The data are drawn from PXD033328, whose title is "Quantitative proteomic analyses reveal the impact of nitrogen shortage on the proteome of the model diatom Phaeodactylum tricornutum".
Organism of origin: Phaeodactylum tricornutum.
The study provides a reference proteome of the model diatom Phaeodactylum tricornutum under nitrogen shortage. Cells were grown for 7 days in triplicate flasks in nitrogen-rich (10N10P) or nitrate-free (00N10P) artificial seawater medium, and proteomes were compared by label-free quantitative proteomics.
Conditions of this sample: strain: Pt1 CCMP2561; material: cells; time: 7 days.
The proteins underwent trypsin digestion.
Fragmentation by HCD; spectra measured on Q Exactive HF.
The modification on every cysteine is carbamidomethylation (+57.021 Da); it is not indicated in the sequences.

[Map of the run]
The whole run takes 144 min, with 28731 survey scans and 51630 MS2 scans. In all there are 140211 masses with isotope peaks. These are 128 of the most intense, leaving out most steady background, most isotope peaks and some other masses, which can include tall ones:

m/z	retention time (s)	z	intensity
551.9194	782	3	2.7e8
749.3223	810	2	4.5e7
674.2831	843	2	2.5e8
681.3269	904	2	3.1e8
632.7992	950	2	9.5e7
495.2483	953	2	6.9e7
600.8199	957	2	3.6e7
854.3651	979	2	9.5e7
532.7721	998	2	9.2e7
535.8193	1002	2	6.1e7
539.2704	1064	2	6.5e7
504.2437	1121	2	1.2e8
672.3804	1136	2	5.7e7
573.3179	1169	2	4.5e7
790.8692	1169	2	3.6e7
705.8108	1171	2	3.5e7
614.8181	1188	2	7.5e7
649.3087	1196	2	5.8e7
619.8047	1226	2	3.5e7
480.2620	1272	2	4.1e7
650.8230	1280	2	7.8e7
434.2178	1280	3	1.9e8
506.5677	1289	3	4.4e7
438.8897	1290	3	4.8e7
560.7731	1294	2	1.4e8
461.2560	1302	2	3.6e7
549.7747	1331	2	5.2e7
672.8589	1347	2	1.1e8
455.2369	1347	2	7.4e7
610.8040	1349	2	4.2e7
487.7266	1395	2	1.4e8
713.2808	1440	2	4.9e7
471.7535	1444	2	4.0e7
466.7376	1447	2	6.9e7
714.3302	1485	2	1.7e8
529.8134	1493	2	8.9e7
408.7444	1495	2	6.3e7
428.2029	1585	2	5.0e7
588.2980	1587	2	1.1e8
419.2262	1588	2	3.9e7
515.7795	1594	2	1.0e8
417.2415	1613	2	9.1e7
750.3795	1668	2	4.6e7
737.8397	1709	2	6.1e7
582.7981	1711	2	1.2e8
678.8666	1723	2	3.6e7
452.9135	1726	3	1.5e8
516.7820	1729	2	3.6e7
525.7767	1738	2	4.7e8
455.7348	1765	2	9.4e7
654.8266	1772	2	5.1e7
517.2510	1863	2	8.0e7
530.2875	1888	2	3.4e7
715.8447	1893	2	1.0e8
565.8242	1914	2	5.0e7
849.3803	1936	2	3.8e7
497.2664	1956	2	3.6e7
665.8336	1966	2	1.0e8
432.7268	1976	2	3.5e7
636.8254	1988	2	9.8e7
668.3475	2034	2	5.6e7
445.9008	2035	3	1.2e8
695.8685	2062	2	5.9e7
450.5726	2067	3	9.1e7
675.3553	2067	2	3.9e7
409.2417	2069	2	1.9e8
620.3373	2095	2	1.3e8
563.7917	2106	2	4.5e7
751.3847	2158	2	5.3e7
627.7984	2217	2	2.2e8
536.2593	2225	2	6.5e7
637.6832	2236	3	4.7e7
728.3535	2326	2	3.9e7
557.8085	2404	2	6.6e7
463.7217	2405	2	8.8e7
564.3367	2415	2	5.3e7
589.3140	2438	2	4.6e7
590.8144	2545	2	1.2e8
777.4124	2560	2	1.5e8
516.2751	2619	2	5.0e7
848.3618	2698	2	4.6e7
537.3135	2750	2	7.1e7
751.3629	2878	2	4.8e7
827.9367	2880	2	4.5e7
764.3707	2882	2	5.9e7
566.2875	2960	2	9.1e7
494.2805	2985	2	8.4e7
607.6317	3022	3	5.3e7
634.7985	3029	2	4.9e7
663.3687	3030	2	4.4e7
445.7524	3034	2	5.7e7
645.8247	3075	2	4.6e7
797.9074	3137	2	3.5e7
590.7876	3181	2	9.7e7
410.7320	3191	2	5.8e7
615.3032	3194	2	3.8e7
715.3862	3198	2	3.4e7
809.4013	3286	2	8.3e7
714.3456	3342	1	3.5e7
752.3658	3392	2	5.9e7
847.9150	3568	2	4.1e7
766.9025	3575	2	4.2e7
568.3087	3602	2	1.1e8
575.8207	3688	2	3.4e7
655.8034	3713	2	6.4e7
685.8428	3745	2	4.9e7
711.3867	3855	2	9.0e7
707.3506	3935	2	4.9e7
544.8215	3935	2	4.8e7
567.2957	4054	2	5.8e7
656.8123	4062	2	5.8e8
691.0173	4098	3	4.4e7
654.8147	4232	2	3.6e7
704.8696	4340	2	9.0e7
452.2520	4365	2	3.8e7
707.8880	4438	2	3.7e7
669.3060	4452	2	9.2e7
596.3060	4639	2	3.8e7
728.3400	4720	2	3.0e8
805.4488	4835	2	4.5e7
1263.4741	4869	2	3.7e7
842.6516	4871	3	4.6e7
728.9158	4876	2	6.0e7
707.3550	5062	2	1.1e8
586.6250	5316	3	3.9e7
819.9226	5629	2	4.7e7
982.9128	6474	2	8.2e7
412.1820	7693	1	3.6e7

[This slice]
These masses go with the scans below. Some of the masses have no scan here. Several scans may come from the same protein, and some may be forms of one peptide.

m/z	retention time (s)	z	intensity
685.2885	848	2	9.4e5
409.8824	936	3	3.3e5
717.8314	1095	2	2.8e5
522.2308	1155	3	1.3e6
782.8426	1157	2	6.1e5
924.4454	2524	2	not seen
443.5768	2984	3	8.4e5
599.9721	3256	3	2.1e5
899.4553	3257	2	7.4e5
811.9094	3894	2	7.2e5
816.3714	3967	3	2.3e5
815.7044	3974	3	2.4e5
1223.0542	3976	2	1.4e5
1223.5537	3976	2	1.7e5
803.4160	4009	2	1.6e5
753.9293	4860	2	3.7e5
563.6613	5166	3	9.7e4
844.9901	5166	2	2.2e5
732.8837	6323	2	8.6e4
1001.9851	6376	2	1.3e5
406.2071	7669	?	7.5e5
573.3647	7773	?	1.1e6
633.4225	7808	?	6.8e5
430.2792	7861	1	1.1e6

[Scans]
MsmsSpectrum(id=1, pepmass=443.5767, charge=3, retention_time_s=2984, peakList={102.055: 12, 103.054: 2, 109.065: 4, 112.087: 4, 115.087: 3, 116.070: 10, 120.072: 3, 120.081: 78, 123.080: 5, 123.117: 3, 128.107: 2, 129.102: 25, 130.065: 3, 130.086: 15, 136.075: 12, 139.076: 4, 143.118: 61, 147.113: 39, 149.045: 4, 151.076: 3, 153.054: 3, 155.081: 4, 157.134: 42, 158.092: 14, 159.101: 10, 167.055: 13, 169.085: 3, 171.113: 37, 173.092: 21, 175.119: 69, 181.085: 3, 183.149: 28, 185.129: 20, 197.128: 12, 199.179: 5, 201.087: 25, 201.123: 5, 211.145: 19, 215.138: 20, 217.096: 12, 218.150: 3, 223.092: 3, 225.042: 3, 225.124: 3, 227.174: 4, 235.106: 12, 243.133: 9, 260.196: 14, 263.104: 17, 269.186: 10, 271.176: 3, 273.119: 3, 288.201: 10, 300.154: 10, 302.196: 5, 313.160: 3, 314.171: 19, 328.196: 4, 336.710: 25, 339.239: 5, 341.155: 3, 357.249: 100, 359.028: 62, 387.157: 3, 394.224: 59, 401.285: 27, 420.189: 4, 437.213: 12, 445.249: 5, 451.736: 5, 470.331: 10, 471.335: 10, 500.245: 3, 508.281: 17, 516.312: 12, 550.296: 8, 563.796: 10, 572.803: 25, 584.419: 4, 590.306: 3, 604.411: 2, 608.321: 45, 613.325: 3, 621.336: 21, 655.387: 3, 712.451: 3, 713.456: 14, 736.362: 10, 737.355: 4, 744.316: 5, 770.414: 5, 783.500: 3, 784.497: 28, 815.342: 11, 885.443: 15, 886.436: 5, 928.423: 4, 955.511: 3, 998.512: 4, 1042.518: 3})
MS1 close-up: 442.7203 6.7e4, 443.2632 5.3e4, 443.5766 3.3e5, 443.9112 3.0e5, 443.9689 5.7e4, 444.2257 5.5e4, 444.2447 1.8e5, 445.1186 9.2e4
Peak assignments: 175.119 = y1 +R, 288.201 = y2 +L, 401.285 = y3 +L, 516.312 = y4 +D, 336.710 = y5++ +R, 394.224 = y6++ +D, 451.736 = y7++ +D, 508.281 = y8++ +L, 572.803 = y9++ +E, 608.321 = y10++ +A, 185.129 = b2 +LA, 314.171 = b3 +E, 928.423 = b8, 158.092 = y1-NH3, 271.176 = y2-NH3, 655.387 = y5-NH3, 328.196 = y5-NH3++, 770.414 = y6-NH3, 885.443 = y7-NH3, 998.512 = y8-NH3, 563.796 = y9-H2O++, 157.134 = a2, 500.245 = int LDDR, 102.055 = imm. E, 112.087 = imm. R-NH3
Sequence: LAELDDRDLLR (high)
Protein: cGMP-dependent protein kinase (PHATRDRAFT_3120, B7FQ87)

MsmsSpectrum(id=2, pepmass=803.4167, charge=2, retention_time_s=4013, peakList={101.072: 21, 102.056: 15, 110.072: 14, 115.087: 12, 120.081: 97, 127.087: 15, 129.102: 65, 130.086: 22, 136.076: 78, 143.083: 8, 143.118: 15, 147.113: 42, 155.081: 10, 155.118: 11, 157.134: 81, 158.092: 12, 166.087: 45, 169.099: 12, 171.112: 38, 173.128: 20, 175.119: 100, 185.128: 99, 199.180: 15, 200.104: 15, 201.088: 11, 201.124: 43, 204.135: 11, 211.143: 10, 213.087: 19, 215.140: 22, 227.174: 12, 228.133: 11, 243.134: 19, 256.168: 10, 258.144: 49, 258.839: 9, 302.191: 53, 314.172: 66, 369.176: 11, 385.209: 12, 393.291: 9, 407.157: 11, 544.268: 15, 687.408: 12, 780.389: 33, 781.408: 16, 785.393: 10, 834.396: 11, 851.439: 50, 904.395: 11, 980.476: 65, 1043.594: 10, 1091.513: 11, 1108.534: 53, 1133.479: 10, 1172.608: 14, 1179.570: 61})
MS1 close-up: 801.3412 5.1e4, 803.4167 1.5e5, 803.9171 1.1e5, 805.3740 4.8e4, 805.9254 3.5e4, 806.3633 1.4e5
Peak assignments: 175.119 = y1 +R, 780.389 = y6, 851.439 = y7 +A, 980.476 = y8 +E, 1108.534 = y9 +Q, 1179.570 = y10 +A, 185.128 = b2 +AL, 314.172 = b3 +E, 158.092 = y1-NH3, 834.396 = y7-NH3, 1091.513 = y9-NH3, 157.134 = a2, 200.104 = int AQ, 201.088 = int EA, 215.140 = int LE-CO, 228.133 = int NL, 243.134 = int LE, 101.072 = imm. Q, 102.056 = imm. E, 136.076 = imm. Y
Sequence: ALELAQEASNLYQR (high)
Protein: Clu domain-containing protein (PHATRDRAFT_43732, B7FT97)

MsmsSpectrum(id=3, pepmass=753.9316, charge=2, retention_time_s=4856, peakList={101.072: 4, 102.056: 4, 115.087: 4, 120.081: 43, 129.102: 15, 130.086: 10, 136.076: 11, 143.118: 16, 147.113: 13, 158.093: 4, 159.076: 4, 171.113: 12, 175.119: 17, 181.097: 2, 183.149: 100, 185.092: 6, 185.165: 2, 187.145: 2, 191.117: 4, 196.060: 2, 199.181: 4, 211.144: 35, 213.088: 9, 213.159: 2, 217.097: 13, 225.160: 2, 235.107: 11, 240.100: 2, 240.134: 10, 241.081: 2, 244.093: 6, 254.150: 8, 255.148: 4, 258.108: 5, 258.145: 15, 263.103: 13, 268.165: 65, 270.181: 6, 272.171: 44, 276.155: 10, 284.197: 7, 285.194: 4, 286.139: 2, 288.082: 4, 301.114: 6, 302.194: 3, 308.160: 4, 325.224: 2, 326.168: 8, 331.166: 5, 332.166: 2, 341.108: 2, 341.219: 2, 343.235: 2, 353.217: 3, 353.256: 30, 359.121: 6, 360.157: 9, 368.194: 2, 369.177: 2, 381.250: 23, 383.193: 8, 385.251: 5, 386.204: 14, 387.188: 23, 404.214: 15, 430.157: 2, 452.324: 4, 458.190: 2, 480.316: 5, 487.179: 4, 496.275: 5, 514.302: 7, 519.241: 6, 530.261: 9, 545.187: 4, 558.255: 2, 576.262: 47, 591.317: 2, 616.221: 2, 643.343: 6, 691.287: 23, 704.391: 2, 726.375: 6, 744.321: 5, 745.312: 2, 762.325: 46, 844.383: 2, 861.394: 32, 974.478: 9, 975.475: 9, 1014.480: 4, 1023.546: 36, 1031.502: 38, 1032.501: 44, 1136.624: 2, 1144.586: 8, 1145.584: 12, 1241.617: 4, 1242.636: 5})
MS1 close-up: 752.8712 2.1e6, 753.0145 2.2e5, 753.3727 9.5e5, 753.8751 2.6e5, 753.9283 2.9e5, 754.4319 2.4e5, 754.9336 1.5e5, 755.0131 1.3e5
Peak assignments: 175.119 = y1 +R, 272.171 = y2 +P, 385.251 = y3 +L, 514.302 = y4 +E, 726.375 = y6 +PD, 1023.546 = y9 +PTV, 1136.624 = y10 +L, 704.391 = y13++ +GTL, 258.145 = b3 +VGT, 158.093 = y1-NH3, 255.148 = y2-NH3, 404.214 = y7-H2O++, 240.134 = b3-H2O, 353.217 = b4-H2O, 129.102 = a2, 102.056 = imm. E
Sequence: VGTLLPTVPDELPR (high)
Protein: SET domain-containing protein (PHATRDRAFT_42590, B7FNU8)

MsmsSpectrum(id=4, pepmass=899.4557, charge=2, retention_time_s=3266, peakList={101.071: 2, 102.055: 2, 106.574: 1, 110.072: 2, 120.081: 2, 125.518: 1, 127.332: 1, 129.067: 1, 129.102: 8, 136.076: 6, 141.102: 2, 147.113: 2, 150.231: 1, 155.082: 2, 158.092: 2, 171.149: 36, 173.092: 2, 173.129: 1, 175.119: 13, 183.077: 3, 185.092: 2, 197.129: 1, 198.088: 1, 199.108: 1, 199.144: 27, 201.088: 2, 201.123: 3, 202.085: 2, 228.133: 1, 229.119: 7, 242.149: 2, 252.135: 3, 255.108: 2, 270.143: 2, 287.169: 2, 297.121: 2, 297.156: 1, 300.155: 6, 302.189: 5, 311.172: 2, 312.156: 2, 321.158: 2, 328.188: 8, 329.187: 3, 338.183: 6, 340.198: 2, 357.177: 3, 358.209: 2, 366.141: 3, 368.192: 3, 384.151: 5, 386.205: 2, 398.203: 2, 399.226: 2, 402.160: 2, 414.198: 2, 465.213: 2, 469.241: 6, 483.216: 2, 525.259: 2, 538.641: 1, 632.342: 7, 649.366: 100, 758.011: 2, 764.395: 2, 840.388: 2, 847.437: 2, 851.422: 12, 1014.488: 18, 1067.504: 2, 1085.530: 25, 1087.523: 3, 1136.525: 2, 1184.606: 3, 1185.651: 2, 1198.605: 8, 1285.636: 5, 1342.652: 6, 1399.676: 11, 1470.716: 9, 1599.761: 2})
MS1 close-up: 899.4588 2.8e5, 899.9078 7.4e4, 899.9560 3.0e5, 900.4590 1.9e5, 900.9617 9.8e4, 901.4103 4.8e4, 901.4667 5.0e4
Peak assignments: 175.119 = y1 +R, 338.183 = y2 +Y, 649.366 = y5 +PTI, 764.395 = y6 +D, 851.422 = y7 +S, 1014.488 = y8 +Y, 1085.530 = y9 +A, 1198.605 = y10 +L, 1285.636 = y11 +S, 1342.652 = y12 +G, 1399.676 = y13 +G, 1470.716 = y14 +A, 1599.761 = y15 +E, 199.144 = b2 +VV, 328.188 = b3 +E, 399.226 = b4 +A, 158.092 = y1-NH3, 321.158 = y2-NH3, 632.342 = y5-NH3, 1067.504 = y9-H2O, 171.149 = a2, 101.071 = int AG-CO, 129.067 = int AG, 173.092 = int EA-CO, 173.129 = int SL-CO, 183.077 = int EA-H2O, 199.108 = int PT, 201.088 = int EA, 201.123 = int SL, 229.119 = int VE, 300.155 = int VEA, 357.177 = int VEAG, 102.055 = imm. E, 136.076 = imm. Y
Sequence: VVEAGGSLAYSDPTIYR (high)
Protein: SET domain-containing protein (PHATRDRAFT_42590, B7FNU8)

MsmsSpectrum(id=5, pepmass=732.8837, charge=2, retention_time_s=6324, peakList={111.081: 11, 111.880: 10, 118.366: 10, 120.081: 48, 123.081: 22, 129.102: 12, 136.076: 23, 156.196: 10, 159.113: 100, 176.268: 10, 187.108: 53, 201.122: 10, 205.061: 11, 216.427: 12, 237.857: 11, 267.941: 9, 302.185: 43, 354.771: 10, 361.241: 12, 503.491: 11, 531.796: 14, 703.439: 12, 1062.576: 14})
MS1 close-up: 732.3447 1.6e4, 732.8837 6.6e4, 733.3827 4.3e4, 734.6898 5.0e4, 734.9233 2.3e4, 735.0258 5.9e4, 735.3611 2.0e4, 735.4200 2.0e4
Peak assignments: 361.241 = y3 +LTK, 703.439 = y7, 1062.576 = y10 +PFD, 531.796 = y10++, 187.108 = b2 +SV, 129.102 = y1-H2O, 159.113 = a2, 201.122 = int VT, 120.081 = imm. F
Sequence: SVTDPFDALSALTK (fairly high)
Protein: Uncharacterized protein (PHATRDRAFT_48121, B7G621)

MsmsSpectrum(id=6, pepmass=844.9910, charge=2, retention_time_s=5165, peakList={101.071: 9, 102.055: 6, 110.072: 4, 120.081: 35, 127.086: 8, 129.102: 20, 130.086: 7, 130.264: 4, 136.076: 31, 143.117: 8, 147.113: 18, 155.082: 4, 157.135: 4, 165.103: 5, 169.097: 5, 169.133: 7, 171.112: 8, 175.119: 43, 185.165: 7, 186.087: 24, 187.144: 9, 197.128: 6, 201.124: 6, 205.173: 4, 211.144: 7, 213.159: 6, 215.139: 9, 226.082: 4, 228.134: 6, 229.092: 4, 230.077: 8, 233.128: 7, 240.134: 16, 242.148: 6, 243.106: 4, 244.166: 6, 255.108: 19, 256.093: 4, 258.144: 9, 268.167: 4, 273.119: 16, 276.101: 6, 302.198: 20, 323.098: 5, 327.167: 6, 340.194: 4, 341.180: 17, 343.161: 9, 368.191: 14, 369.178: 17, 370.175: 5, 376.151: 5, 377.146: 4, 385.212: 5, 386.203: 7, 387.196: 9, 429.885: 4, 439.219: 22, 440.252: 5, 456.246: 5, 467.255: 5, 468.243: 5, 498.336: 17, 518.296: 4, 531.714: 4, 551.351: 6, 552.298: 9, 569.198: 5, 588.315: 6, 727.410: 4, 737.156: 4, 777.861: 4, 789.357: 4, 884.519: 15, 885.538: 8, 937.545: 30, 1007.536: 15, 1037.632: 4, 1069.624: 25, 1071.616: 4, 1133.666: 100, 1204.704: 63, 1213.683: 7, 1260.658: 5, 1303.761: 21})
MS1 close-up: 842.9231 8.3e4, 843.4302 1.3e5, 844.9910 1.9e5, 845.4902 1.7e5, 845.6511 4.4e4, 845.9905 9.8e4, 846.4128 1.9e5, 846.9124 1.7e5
Peak assignments: 175.119 = y1 +R, 387.196 = y3 +PD, 727.410 = y6 +IQV, 937.545 = y8 +PL, 1133.666 = y10 +PV, 1204.704 = y11 +A, 1303.761 = y12 +V, 186.087 = b2 +QG, 273.119 = b3 +S, 386.203 = b4 +L, 370.175 = y3-NH3, 255.108 = b3-H2O, 256.093 = b3-NH3, 368.191 = b4-H2O, 369.178 = b4-NH3, 468.243 = b5-NH3, 101.071 = a1, 143.117 = int VA-CO, 169.097 = int AP, 169.133 = int PV-CO, 171.112 = int VA, 185.165 = int LV-CO, 197.128 = int PV, 201.124 = int SL, 211.144 = int PL, 213.159 = int LV, 228.134 = int QV, 240.134 = int GSL-H2O, 242.148 = int IQ, 258.144 = int GSL, 268.167 = int VAP, 551.351 = int PLIQV
Sequence: QGSLVAPVPLIQVPDR (high)
Protein: SET domain-containing protein (PHATRDRAFT_42590, B7FNU8)

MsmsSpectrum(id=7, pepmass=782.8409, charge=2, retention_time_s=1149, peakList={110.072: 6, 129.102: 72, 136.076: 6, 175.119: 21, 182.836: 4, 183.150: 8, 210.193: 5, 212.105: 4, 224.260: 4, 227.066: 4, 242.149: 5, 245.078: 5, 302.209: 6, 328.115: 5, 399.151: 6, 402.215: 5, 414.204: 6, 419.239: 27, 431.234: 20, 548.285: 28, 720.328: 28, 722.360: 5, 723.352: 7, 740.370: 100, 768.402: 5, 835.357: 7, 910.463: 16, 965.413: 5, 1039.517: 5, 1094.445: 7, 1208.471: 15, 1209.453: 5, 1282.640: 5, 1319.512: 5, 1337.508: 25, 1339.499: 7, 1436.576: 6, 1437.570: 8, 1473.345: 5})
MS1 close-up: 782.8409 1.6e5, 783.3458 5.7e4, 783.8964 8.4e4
Peak assignments: 175.119 = y1 +R, 419.239 = y3 +PF, 548.285 = y4 +E, 720.328 = y6 +GD, 835.357 = y7 +D, 1208.471 = y10 +DEE, 1337.508 = y11 +E, 1436.576 = y12 +V, 402.215 = y3-NH3, 1319.512 = y11-H2O, 399.151 = int GDEP, 1437.570 = y12 13C
Sequence: KVEDEEDGDEPFR (high)
Protein: SET domain-containing protein (PHATRDRAFT_42590, B7FNU8)

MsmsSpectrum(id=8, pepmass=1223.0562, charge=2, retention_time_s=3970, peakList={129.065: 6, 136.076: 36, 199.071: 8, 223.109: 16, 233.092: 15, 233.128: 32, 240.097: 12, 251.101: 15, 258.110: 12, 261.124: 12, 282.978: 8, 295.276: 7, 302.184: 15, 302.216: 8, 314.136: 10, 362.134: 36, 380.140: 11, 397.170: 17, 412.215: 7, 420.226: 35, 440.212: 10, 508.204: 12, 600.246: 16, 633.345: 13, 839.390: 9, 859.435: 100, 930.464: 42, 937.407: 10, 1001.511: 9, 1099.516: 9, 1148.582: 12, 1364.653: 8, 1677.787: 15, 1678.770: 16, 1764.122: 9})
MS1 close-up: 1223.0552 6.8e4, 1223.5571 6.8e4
Peak assignments: 420.226 = y3 +CLK, 633.345 = y5 +NV, 859.435 = y7 +PE, 930.464 = y8 +A, 1001.511 = y9 +A, 1148.582 = y10 +F, 1364.653 = y12 +SE, 1677.787 = y15 +PSE, 839.390 = y15++, 251.101 = b2 +YS, 380.140 = b3 +E, 508.204 = b4 +Q, 233.092 = b2-H2O, 362.134 = b3-H2O, 223.109 = a2, 233.128 = int PY-CO, 240.097 = int EQ-H2O, 258.110 = int EQ, 261.124 = int PY, 314.136 = int PSE, 440.212 = int PENV, 600.246 = int PENVC, 136.076 = imm. Y
Sequence: YSEQPYPSESEFAAPENVCLK (fairly high)
Protein: SET domain-containing protein (PHATRDRAFT_42590, B7FNU8)

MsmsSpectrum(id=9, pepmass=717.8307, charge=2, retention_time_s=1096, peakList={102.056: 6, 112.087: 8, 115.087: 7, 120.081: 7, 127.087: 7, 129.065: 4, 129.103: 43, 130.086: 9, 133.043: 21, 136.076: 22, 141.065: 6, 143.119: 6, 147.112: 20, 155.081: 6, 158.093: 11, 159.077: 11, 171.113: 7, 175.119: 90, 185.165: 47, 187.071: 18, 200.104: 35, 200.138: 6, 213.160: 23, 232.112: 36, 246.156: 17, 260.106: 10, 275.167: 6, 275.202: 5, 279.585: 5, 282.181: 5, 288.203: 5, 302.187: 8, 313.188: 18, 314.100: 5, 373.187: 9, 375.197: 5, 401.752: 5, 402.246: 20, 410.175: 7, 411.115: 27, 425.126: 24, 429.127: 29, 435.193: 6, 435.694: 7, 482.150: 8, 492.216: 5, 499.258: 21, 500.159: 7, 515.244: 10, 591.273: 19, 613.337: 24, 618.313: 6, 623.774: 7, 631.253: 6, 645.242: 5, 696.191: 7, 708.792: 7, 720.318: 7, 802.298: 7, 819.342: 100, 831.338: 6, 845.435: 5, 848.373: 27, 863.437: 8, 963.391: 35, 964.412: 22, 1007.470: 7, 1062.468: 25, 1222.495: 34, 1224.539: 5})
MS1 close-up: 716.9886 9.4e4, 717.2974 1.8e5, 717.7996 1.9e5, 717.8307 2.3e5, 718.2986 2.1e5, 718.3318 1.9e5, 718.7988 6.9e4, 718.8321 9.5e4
Peak assignments: 175.119 = y1 +R, 246.156 = y2 +A, 375.197 = y3 +E, 591.273 = y5 +SE, 720.318 = y6 +E, 848.373 = y7 +Q, 963.391 = y8 +D, 1062.468 = y9 +V, 1222.495 = y10 +C, 213.160 = b2 +IV, 373.187 = b3 +C, 158.093 = y1-NH3, 831.338 = y7-NH3, 185.165 = a2, 102.056 = imm. E, 112.087 = imm. R-NH3, 133.043 = imm. C(cam)
Sequence: IVCVDQESEEAR (high)
Protein: Uncharacterized protein (PHATRDRAFT_48121, B7G621)

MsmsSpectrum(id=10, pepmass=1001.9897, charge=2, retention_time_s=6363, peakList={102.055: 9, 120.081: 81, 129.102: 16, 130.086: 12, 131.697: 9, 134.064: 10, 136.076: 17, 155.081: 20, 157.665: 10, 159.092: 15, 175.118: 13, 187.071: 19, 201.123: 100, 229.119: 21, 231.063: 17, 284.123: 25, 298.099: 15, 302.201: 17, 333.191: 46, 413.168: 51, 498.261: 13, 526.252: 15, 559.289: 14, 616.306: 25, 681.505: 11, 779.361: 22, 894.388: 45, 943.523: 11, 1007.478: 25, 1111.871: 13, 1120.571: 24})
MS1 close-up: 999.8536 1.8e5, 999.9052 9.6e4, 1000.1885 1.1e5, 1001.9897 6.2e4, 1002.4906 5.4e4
Peak assignments: 333.191 = y2 +WK, 559.289 = y4 +PE, 616.306 = y5 +G, 779.361 = y6 +Y, 894.388 = y7 +D, 1007.478 = y8 +L, 1120.571 = y9 +L, 229.119 = b2 +DI, 129.102 = y1-H2O, 130.086 = y1-NH3, 201.123 = a2, 155.081 = int PG, 187.071 = int GE, 284.123 = int EPG, 413.168 = int EPGE, 526.252 = int PGEEI, 102.055 = imm. E, 136.076 = imm. Y, 159.092 = imm. W
Sequence: DIEPGEEILLDYGPEWK (high)
Protein: SET domain-containing protein (PHATRDRAFT_42590, B7FNU8)

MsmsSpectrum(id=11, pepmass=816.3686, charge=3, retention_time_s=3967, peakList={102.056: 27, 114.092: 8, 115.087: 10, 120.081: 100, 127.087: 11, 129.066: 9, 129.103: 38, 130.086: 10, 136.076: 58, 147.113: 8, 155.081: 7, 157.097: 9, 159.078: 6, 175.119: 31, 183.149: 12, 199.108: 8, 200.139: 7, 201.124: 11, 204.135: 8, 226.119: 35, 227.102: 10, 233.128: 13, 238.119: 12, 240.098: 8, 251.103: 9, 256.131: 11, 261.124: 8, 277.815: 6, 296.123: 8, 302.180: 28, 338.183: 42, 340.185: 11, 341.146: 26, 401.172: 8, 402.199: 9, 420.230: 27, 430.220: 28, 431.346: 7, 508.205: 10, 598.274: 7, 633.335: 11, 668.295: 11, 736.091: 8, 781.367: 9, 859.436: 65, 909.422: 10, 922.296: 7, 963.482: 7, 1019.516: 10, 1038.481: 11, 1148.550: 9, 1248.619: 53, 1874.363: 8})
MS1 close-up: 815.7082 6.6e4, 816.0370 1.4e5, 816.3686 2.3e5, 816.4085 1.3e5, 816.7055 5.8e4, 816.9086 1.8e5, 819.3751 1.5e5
Peak assignments: 147.113 = y1 +K, 420.230 = y3 +CL, 633.335 = y5 +NV, 859.436 = y7 +PE, 430.220 = y7++, 251.103 = b2 +YS, 508.205 = b4 +EQ, 129.103 = y1-H2O, 130.086 = y1-NH3, 341.146 = int PEN, 102.056 = imm. E, 120.081 = imm. F, 136.076 = imm. Y
Sequence: YSEQPYPSESEFAAPENVCLK picked at isotope +2 (fairly high)
Protein: SET domain-containing protein (PHATRDRAFT_42590, B7FNU8)

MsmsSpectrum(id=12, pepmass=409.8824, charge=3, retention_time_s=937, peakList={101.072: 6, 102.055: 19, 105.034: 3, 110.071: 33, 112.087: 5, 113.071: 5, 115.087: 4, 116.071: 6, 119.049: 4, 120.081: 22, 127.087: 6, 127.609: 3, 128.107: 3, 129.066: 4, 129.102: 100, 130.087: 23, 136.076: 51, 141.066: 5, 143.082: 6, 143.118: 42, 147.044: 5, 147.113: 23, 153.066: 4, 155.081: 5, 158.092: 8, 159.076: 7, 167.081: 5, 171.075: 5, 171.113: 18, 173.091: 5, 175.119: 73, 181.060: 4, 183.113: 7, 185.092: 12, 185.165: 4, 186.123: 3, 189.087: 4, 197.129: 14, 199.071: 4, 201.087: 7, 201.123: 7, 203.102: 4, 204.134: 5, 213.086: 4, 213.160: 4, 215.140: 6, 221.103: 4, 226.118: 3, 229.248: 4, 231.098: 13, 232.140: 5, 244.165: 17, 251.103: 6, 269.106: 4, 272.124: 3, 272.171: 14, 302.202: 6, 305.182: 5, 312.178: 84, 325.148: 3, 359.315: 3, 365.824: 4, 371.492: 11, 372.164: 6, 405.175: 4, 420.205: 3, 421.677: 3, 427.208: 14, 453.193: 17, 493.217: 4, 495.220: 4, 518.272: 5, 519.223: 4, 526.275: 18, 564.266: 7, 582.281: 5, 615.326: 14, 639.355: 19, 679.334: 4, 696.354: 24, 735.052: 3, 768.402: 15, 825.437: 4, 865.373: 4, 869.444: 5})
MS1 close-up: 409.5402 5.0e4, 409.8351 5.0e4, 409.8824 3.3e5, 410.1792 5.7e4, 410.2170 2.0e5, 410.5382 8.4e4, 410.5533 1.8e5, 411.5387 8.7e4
Peak assignments: 175.119 = y1 +R, 312.178 = y2 +H, 427.208 = y3 +D, 526.275 = y4 +V, 639.355 = y5 +I, 768.402 = y6 +E, 869.444 = y7 +T, 171.113 = b2 +VA, 158.092 = y1-NH3, 143.118 = a2, 102.055 = imm. E, 110.071 = imm. H, 112.087 = imm. R-NH3
Sequence: VASTTEIVDHR (high)
Protein: Uncharacterized protein (PHATRDRAFT_48121, B7G621)

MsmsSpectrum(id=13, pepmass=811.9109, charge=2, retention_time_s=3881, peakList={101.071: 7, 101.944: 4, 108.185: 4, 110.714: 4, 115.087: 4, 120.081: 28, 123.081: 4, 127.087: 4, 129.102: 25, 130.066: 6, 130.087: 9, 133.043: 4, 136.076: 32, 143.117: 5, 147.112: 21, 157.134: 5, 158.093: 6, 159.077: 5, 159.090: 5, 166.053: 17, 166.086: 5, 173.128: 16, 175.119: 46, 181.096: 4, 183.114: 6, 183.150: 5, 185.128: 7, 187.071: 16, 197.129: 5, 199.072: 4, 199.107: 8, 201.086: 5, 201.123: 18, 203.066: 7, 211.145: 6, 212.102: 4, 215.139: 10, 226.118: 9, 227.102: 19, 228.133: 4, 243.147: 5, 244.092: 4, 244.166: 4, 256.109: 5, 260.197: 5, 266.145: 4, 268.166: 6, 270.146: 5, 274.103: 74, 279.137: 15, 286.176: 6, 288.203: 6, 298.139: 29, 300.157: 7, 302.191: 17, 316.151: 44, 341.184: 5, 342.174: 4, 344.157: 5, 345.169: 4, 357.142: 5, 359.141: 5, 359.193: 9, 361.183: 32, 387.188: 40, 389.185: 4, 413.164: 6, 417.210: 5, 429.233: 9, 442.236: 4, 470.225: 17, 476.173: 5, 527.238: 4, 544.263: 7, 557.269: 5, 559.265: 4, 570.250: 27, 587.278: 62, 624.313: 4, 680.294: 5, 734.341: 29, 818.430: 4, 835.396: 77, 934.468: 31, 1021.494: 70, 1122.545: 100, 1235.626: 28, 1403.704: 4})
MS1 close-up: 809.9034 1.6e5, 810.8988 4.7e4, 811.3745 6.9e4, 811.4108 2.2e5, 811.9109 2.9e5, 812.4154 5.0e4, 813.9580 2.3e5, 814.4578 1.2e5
Peak assignments: 175.119 = y1 +R, 361.183 = y3 +GE, 587.278 = y5 +PE, 734.341 = y6 +F, 835.396 = y7 +T, 934.468 = y8 +V, 1021.494 = y9 +S, 1122.545 = y10 +T, 1235.626 = y11 +L, 201.123 = b2 +IS, 316.151 = b3 +D, 387.188 = b4 +A, 158.093 = y1-NH3, 344.157 = y3-NH3, 570.250 = y5-NH3, 183.114 = b2-H2O, 298.139 = b3-H2O, 173.128 = a2, 359.193 = a4, 157.134 = int AL-CO, 159.077 = int DA-CO, 185.128 = int AL, 187.071 = int DA, 197.129 = int LT-H2O, 199.107 = int PE-CO, 203.066 = int SD, 215.139 = int LT, 227.102 = int PE, 268.166 = int ALT-H2O, 274.103 = int SDA, 286.176 = int ALT, 300.157 = int DAL, 413.164 = int PEGE, 120.081 = imm. F
Sequence: ISDALTSVTFPEGER picked at isotope +1 (high)
Protein: cGMP-dependent protein kinase (PHATRDRAFT_3120, B7FQ87)

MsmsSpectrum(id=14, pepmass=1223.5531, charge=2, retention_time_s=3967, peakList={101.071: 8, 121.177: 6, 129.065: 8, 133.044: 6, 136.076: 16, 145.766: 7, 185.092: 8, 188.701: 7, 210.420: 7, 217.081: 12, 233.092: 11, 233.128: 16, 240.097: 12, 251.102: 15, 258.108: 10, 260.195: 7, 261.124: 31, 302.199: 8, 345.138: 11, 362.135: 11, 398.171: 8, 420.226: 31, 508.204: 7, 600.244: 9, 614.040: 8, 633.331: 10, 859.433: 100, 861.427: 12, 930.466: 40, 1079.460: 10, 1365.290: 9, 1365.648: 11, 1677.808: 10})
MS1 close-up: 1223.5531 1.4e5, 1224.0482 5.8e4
Peak assignments: 260.195 = y2 +LK, 420.226 = y3 +C, 633.331 = y5 +NV, 859.433 = y7 +PE, 930.466 = y8 +A, 251.102 = b2 +YS, 508.204 = b4 +EQ, 233.092 = b2-H2O, 362.135 = b3-H2O, 185.092 = int PS, 217.081 = int SE, 233.128 = int PY-CO, 240.097 = int EQ-H2O, 258.108 = int EQ, 261.124 = int PY, 345.138 = int SEQ, 600.244 = int PENVC, 101.071 = imm. Q, 136.076 = imm. Y
Sequence: YSEQPYPSESEFAAPENVCLK picked at isotope +1 (fairly high)
Protein: SET domain-containing protein (PHATRDRAFT_42590, B7FNU8)

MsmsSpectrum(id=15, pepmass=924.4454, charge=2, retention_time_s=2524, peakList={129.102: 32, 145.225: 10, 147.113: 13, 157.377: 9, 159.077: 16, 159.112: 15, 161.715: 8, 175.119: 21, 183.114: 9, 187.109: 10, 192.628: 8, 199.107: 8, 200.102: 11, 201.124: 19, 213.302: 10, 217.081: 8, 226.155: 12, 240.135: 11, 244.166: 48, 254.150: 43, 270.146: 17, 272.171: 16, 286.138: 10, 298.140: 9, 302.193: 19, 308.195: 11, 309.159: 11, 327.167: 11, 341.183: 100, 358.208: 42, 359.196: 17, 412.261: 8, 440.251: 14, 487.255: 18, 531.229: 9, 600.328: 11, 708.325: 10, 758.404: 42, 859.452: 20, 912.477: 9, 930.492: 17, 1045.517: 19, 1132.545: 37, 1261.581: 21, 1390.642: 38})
Peak assignments: 147.113 = y1 +K, 244.166 = y2 +P, 358.208 = y3 +N, 487.255 = y4 +E, 600.328 = y5 +L, 758.404 = y7 +GT, 859.452 = y8 +T, 930.492 = y9 +A, 1045.517 = y10 +D, 1132.545 = y11 +S, 1261.581 = y12 +E, 1390.642 = y13 +E, 159.077 = b2 +AS, 359.196 = b4 +LS, 129.102 = y1-H2O, 226.155 = y2-H2O, 912.477 = y9-H2O, 254.150 = b3-H2O, 341.183 = b4-H2O, 440.251 = b5-H2O, 159.112 = int SV-CO, 183.114 = int SL-H2O, 187.109 = int SV, 201.124 = int SL, 217.081 = int ES
Sequence: ASLSVEESDATGTLENPK (high)
Protein: SET domain-containing protein (PHATRDRAFT_42590, B7FNU8)

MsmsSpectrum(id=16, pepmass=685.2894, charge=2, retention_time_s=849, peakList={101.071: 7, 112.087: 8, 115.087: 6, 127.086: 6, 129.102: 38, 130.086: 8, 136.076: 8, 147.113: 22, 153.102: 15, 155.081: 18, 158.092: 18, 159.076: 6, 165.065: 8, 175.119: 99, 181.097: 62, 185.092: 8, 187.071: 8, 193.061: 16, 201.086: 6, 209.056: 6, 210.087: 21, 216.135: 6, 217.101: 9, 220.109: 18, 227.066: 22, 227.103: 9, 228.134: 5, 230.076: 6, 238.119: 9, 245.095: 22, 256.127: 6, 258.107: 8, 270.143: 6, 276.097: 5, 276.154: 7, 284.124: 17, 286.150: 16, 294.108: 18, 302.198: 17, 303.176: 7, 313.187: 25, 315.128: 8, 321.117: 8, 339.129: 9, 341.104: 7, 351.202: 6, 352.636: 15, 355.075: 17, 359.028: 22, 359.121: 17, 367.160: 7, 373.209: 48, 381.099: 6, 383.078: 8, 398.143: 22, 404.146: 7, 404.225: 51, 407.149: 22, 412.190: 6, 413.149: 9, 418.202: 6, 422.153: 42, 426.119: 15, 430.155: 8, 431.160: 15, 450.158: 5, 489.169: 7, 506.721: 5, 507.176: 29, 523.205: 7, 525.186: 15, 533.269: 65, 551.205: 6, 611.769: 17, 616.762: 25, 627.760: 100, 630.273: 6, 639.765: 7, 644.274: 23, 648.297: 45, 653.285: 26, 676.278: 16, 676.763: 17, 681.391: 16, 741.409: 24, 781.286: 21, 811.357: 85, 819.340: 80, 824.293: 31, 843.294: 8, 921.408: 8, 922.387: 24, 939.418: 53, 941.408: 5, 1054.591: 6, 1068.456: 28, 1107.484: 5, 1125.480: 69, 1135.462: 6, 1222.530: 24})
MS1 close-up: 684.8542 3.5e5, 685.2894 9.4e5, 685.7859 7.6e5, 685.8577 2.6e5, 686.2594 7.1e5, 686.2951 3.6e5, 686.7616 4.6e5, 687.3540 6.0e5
Peak assignments: 175.119 = y1 +R, 303.176 = y3 +GA, 404.225 = y4 +T, 533.269 = y5 +E, 648.297 = y6 +D, 811.357 = y7 +Y, 939.418 = y8 +Q, 1068.456 = y9 +E, 1125.480 = y10 +G, 1222.530 = y11 +P, 611.769 = y11++, 245.095 = b2 +M(+15.99)P, 431.160 = b4 +GE, 158.092 = y1-NH3, 286.150 = y3-NH3, 921.408 = y8-H2O, 922.387 = y8-NH3, 1107.484 = y10-H2O, 181.097 = b2-CH4SO, 238.119 = b3-CH4SO, 367.160 = b4-CH4SO, 413.149 = b4-H2O, 217.101 = a2, 653.285 = prec-CH4SO++, 676.278 = prec-H2O++, 284.124 = int PGE, 315.128 = int GEQ, 101.071 = imm. Q, 112.087 = imm. R-NH3, 136.076 = imm. Y
Sequence: M(+15.99)PGEQYDETGAR (high)
Protein: Uncharacterized protein (PHATRDRAFT_44908, B7FW30)

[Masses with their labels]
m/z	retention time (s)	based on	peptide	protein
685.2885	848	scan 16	M(+15.99)PGEQYDETGAR	Uncharacterized protein (B7FW30)
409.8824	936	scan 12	VASTTEIVDHR	Uncharacterized protein (B7G621)
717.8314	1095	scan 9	IVCVDQESEEAR	Uncharacterized protein (B7G621)
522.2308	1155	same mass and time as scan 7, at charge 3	KVEDEEDGDEPFR	SET domain-containing protein (B7FNU8)
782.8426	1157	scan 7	KVEDEEDGDEPFR	SET domain-containing protein (B7FNU8)
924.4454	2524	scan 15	ASLSVEESDATGTLENPK	SET domain-containing protein (B7FNU8)
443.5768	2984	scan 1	LAELDDRDLLR	cGMP-dependent protein kinase (B7FQ87)
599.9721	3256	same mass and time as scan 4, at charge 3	VVEAGGSLAYSDPTIYR	SET domain-containing protein (B7FNU8)
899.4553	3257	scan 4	VVEAGGSLAYSDPTIYR	SET domain-containing protein (B7FNU8)
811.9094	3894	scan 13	ISDALTSVTFPEGER picked at isotope +1	cGMP-dependent protein kinase (B7FQ87)
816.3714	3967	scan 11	YSEQPYPSESEFAAPENVCLK picked at isotope +2	SET domain-containing protein (B7FNU8)
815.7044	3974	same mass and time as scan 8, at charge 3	YSEQPYPSESEFAAPENVCLK	SET domain-containing protein (B7FNU8)
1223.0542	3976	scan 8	YSEQPYPSESEFAAPENVCLK	SET domain-containing protein (B7FNU8)
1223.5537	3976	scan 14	YSEQPYPSESEFAAPENVCLK picked at isotope +1	SET domain-containing protein (B7FNU8)
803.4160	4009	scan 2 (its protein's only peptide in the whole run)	ALELAQEASNLYQR	Clu domain-containing protein (B7FT97) (rests on one peptide)
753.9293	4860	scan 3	VGTLLPTVPDELPR	SET domain-containing protein (B7FNU8)
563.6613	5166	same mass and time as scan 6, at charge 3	QGSLVAPVPLIQVPDR	SET domain-containing protein (B7FNU8)
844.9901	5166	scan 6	QGSLVAPVPLIQVPDR	SET domain-containing protein (B7FNU8)
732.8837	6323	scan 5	SVTDPFDALSALTK	Uncharacterized protein (B7G621)
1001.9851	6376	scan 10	DIEPGEEILLDYGPEWK	SET domain-containing protein (B7FNU8)
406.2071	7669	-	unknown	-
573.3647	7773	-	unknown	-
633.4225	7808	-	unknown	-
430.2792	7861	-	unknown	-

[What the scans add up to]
- Scans 1 and 13: 2 peptides of cGMP-dependent protein kinase (PHATRDRAFT_3120, B7FQ87). These scans cover residues 137-162 of its 241 residues.
- Scans 3, 4, 6, 7, 8, 10, 11, 14 and 15: 7 peptides of SET domain-containing protein (PHATRDRAFT_42590, B7FNU8). These scans cover residues 264-294, 331-346, 449-465, 499-537 and 563-575 of its 634 residues.
- Scans 5, 9 and 12: 3 peptides of Uncharacterized protein (PHATRDRAFT_48121, B7G621). These scans cover residues 748-761, 959-969 and 1288-1299 of its 1874 residues.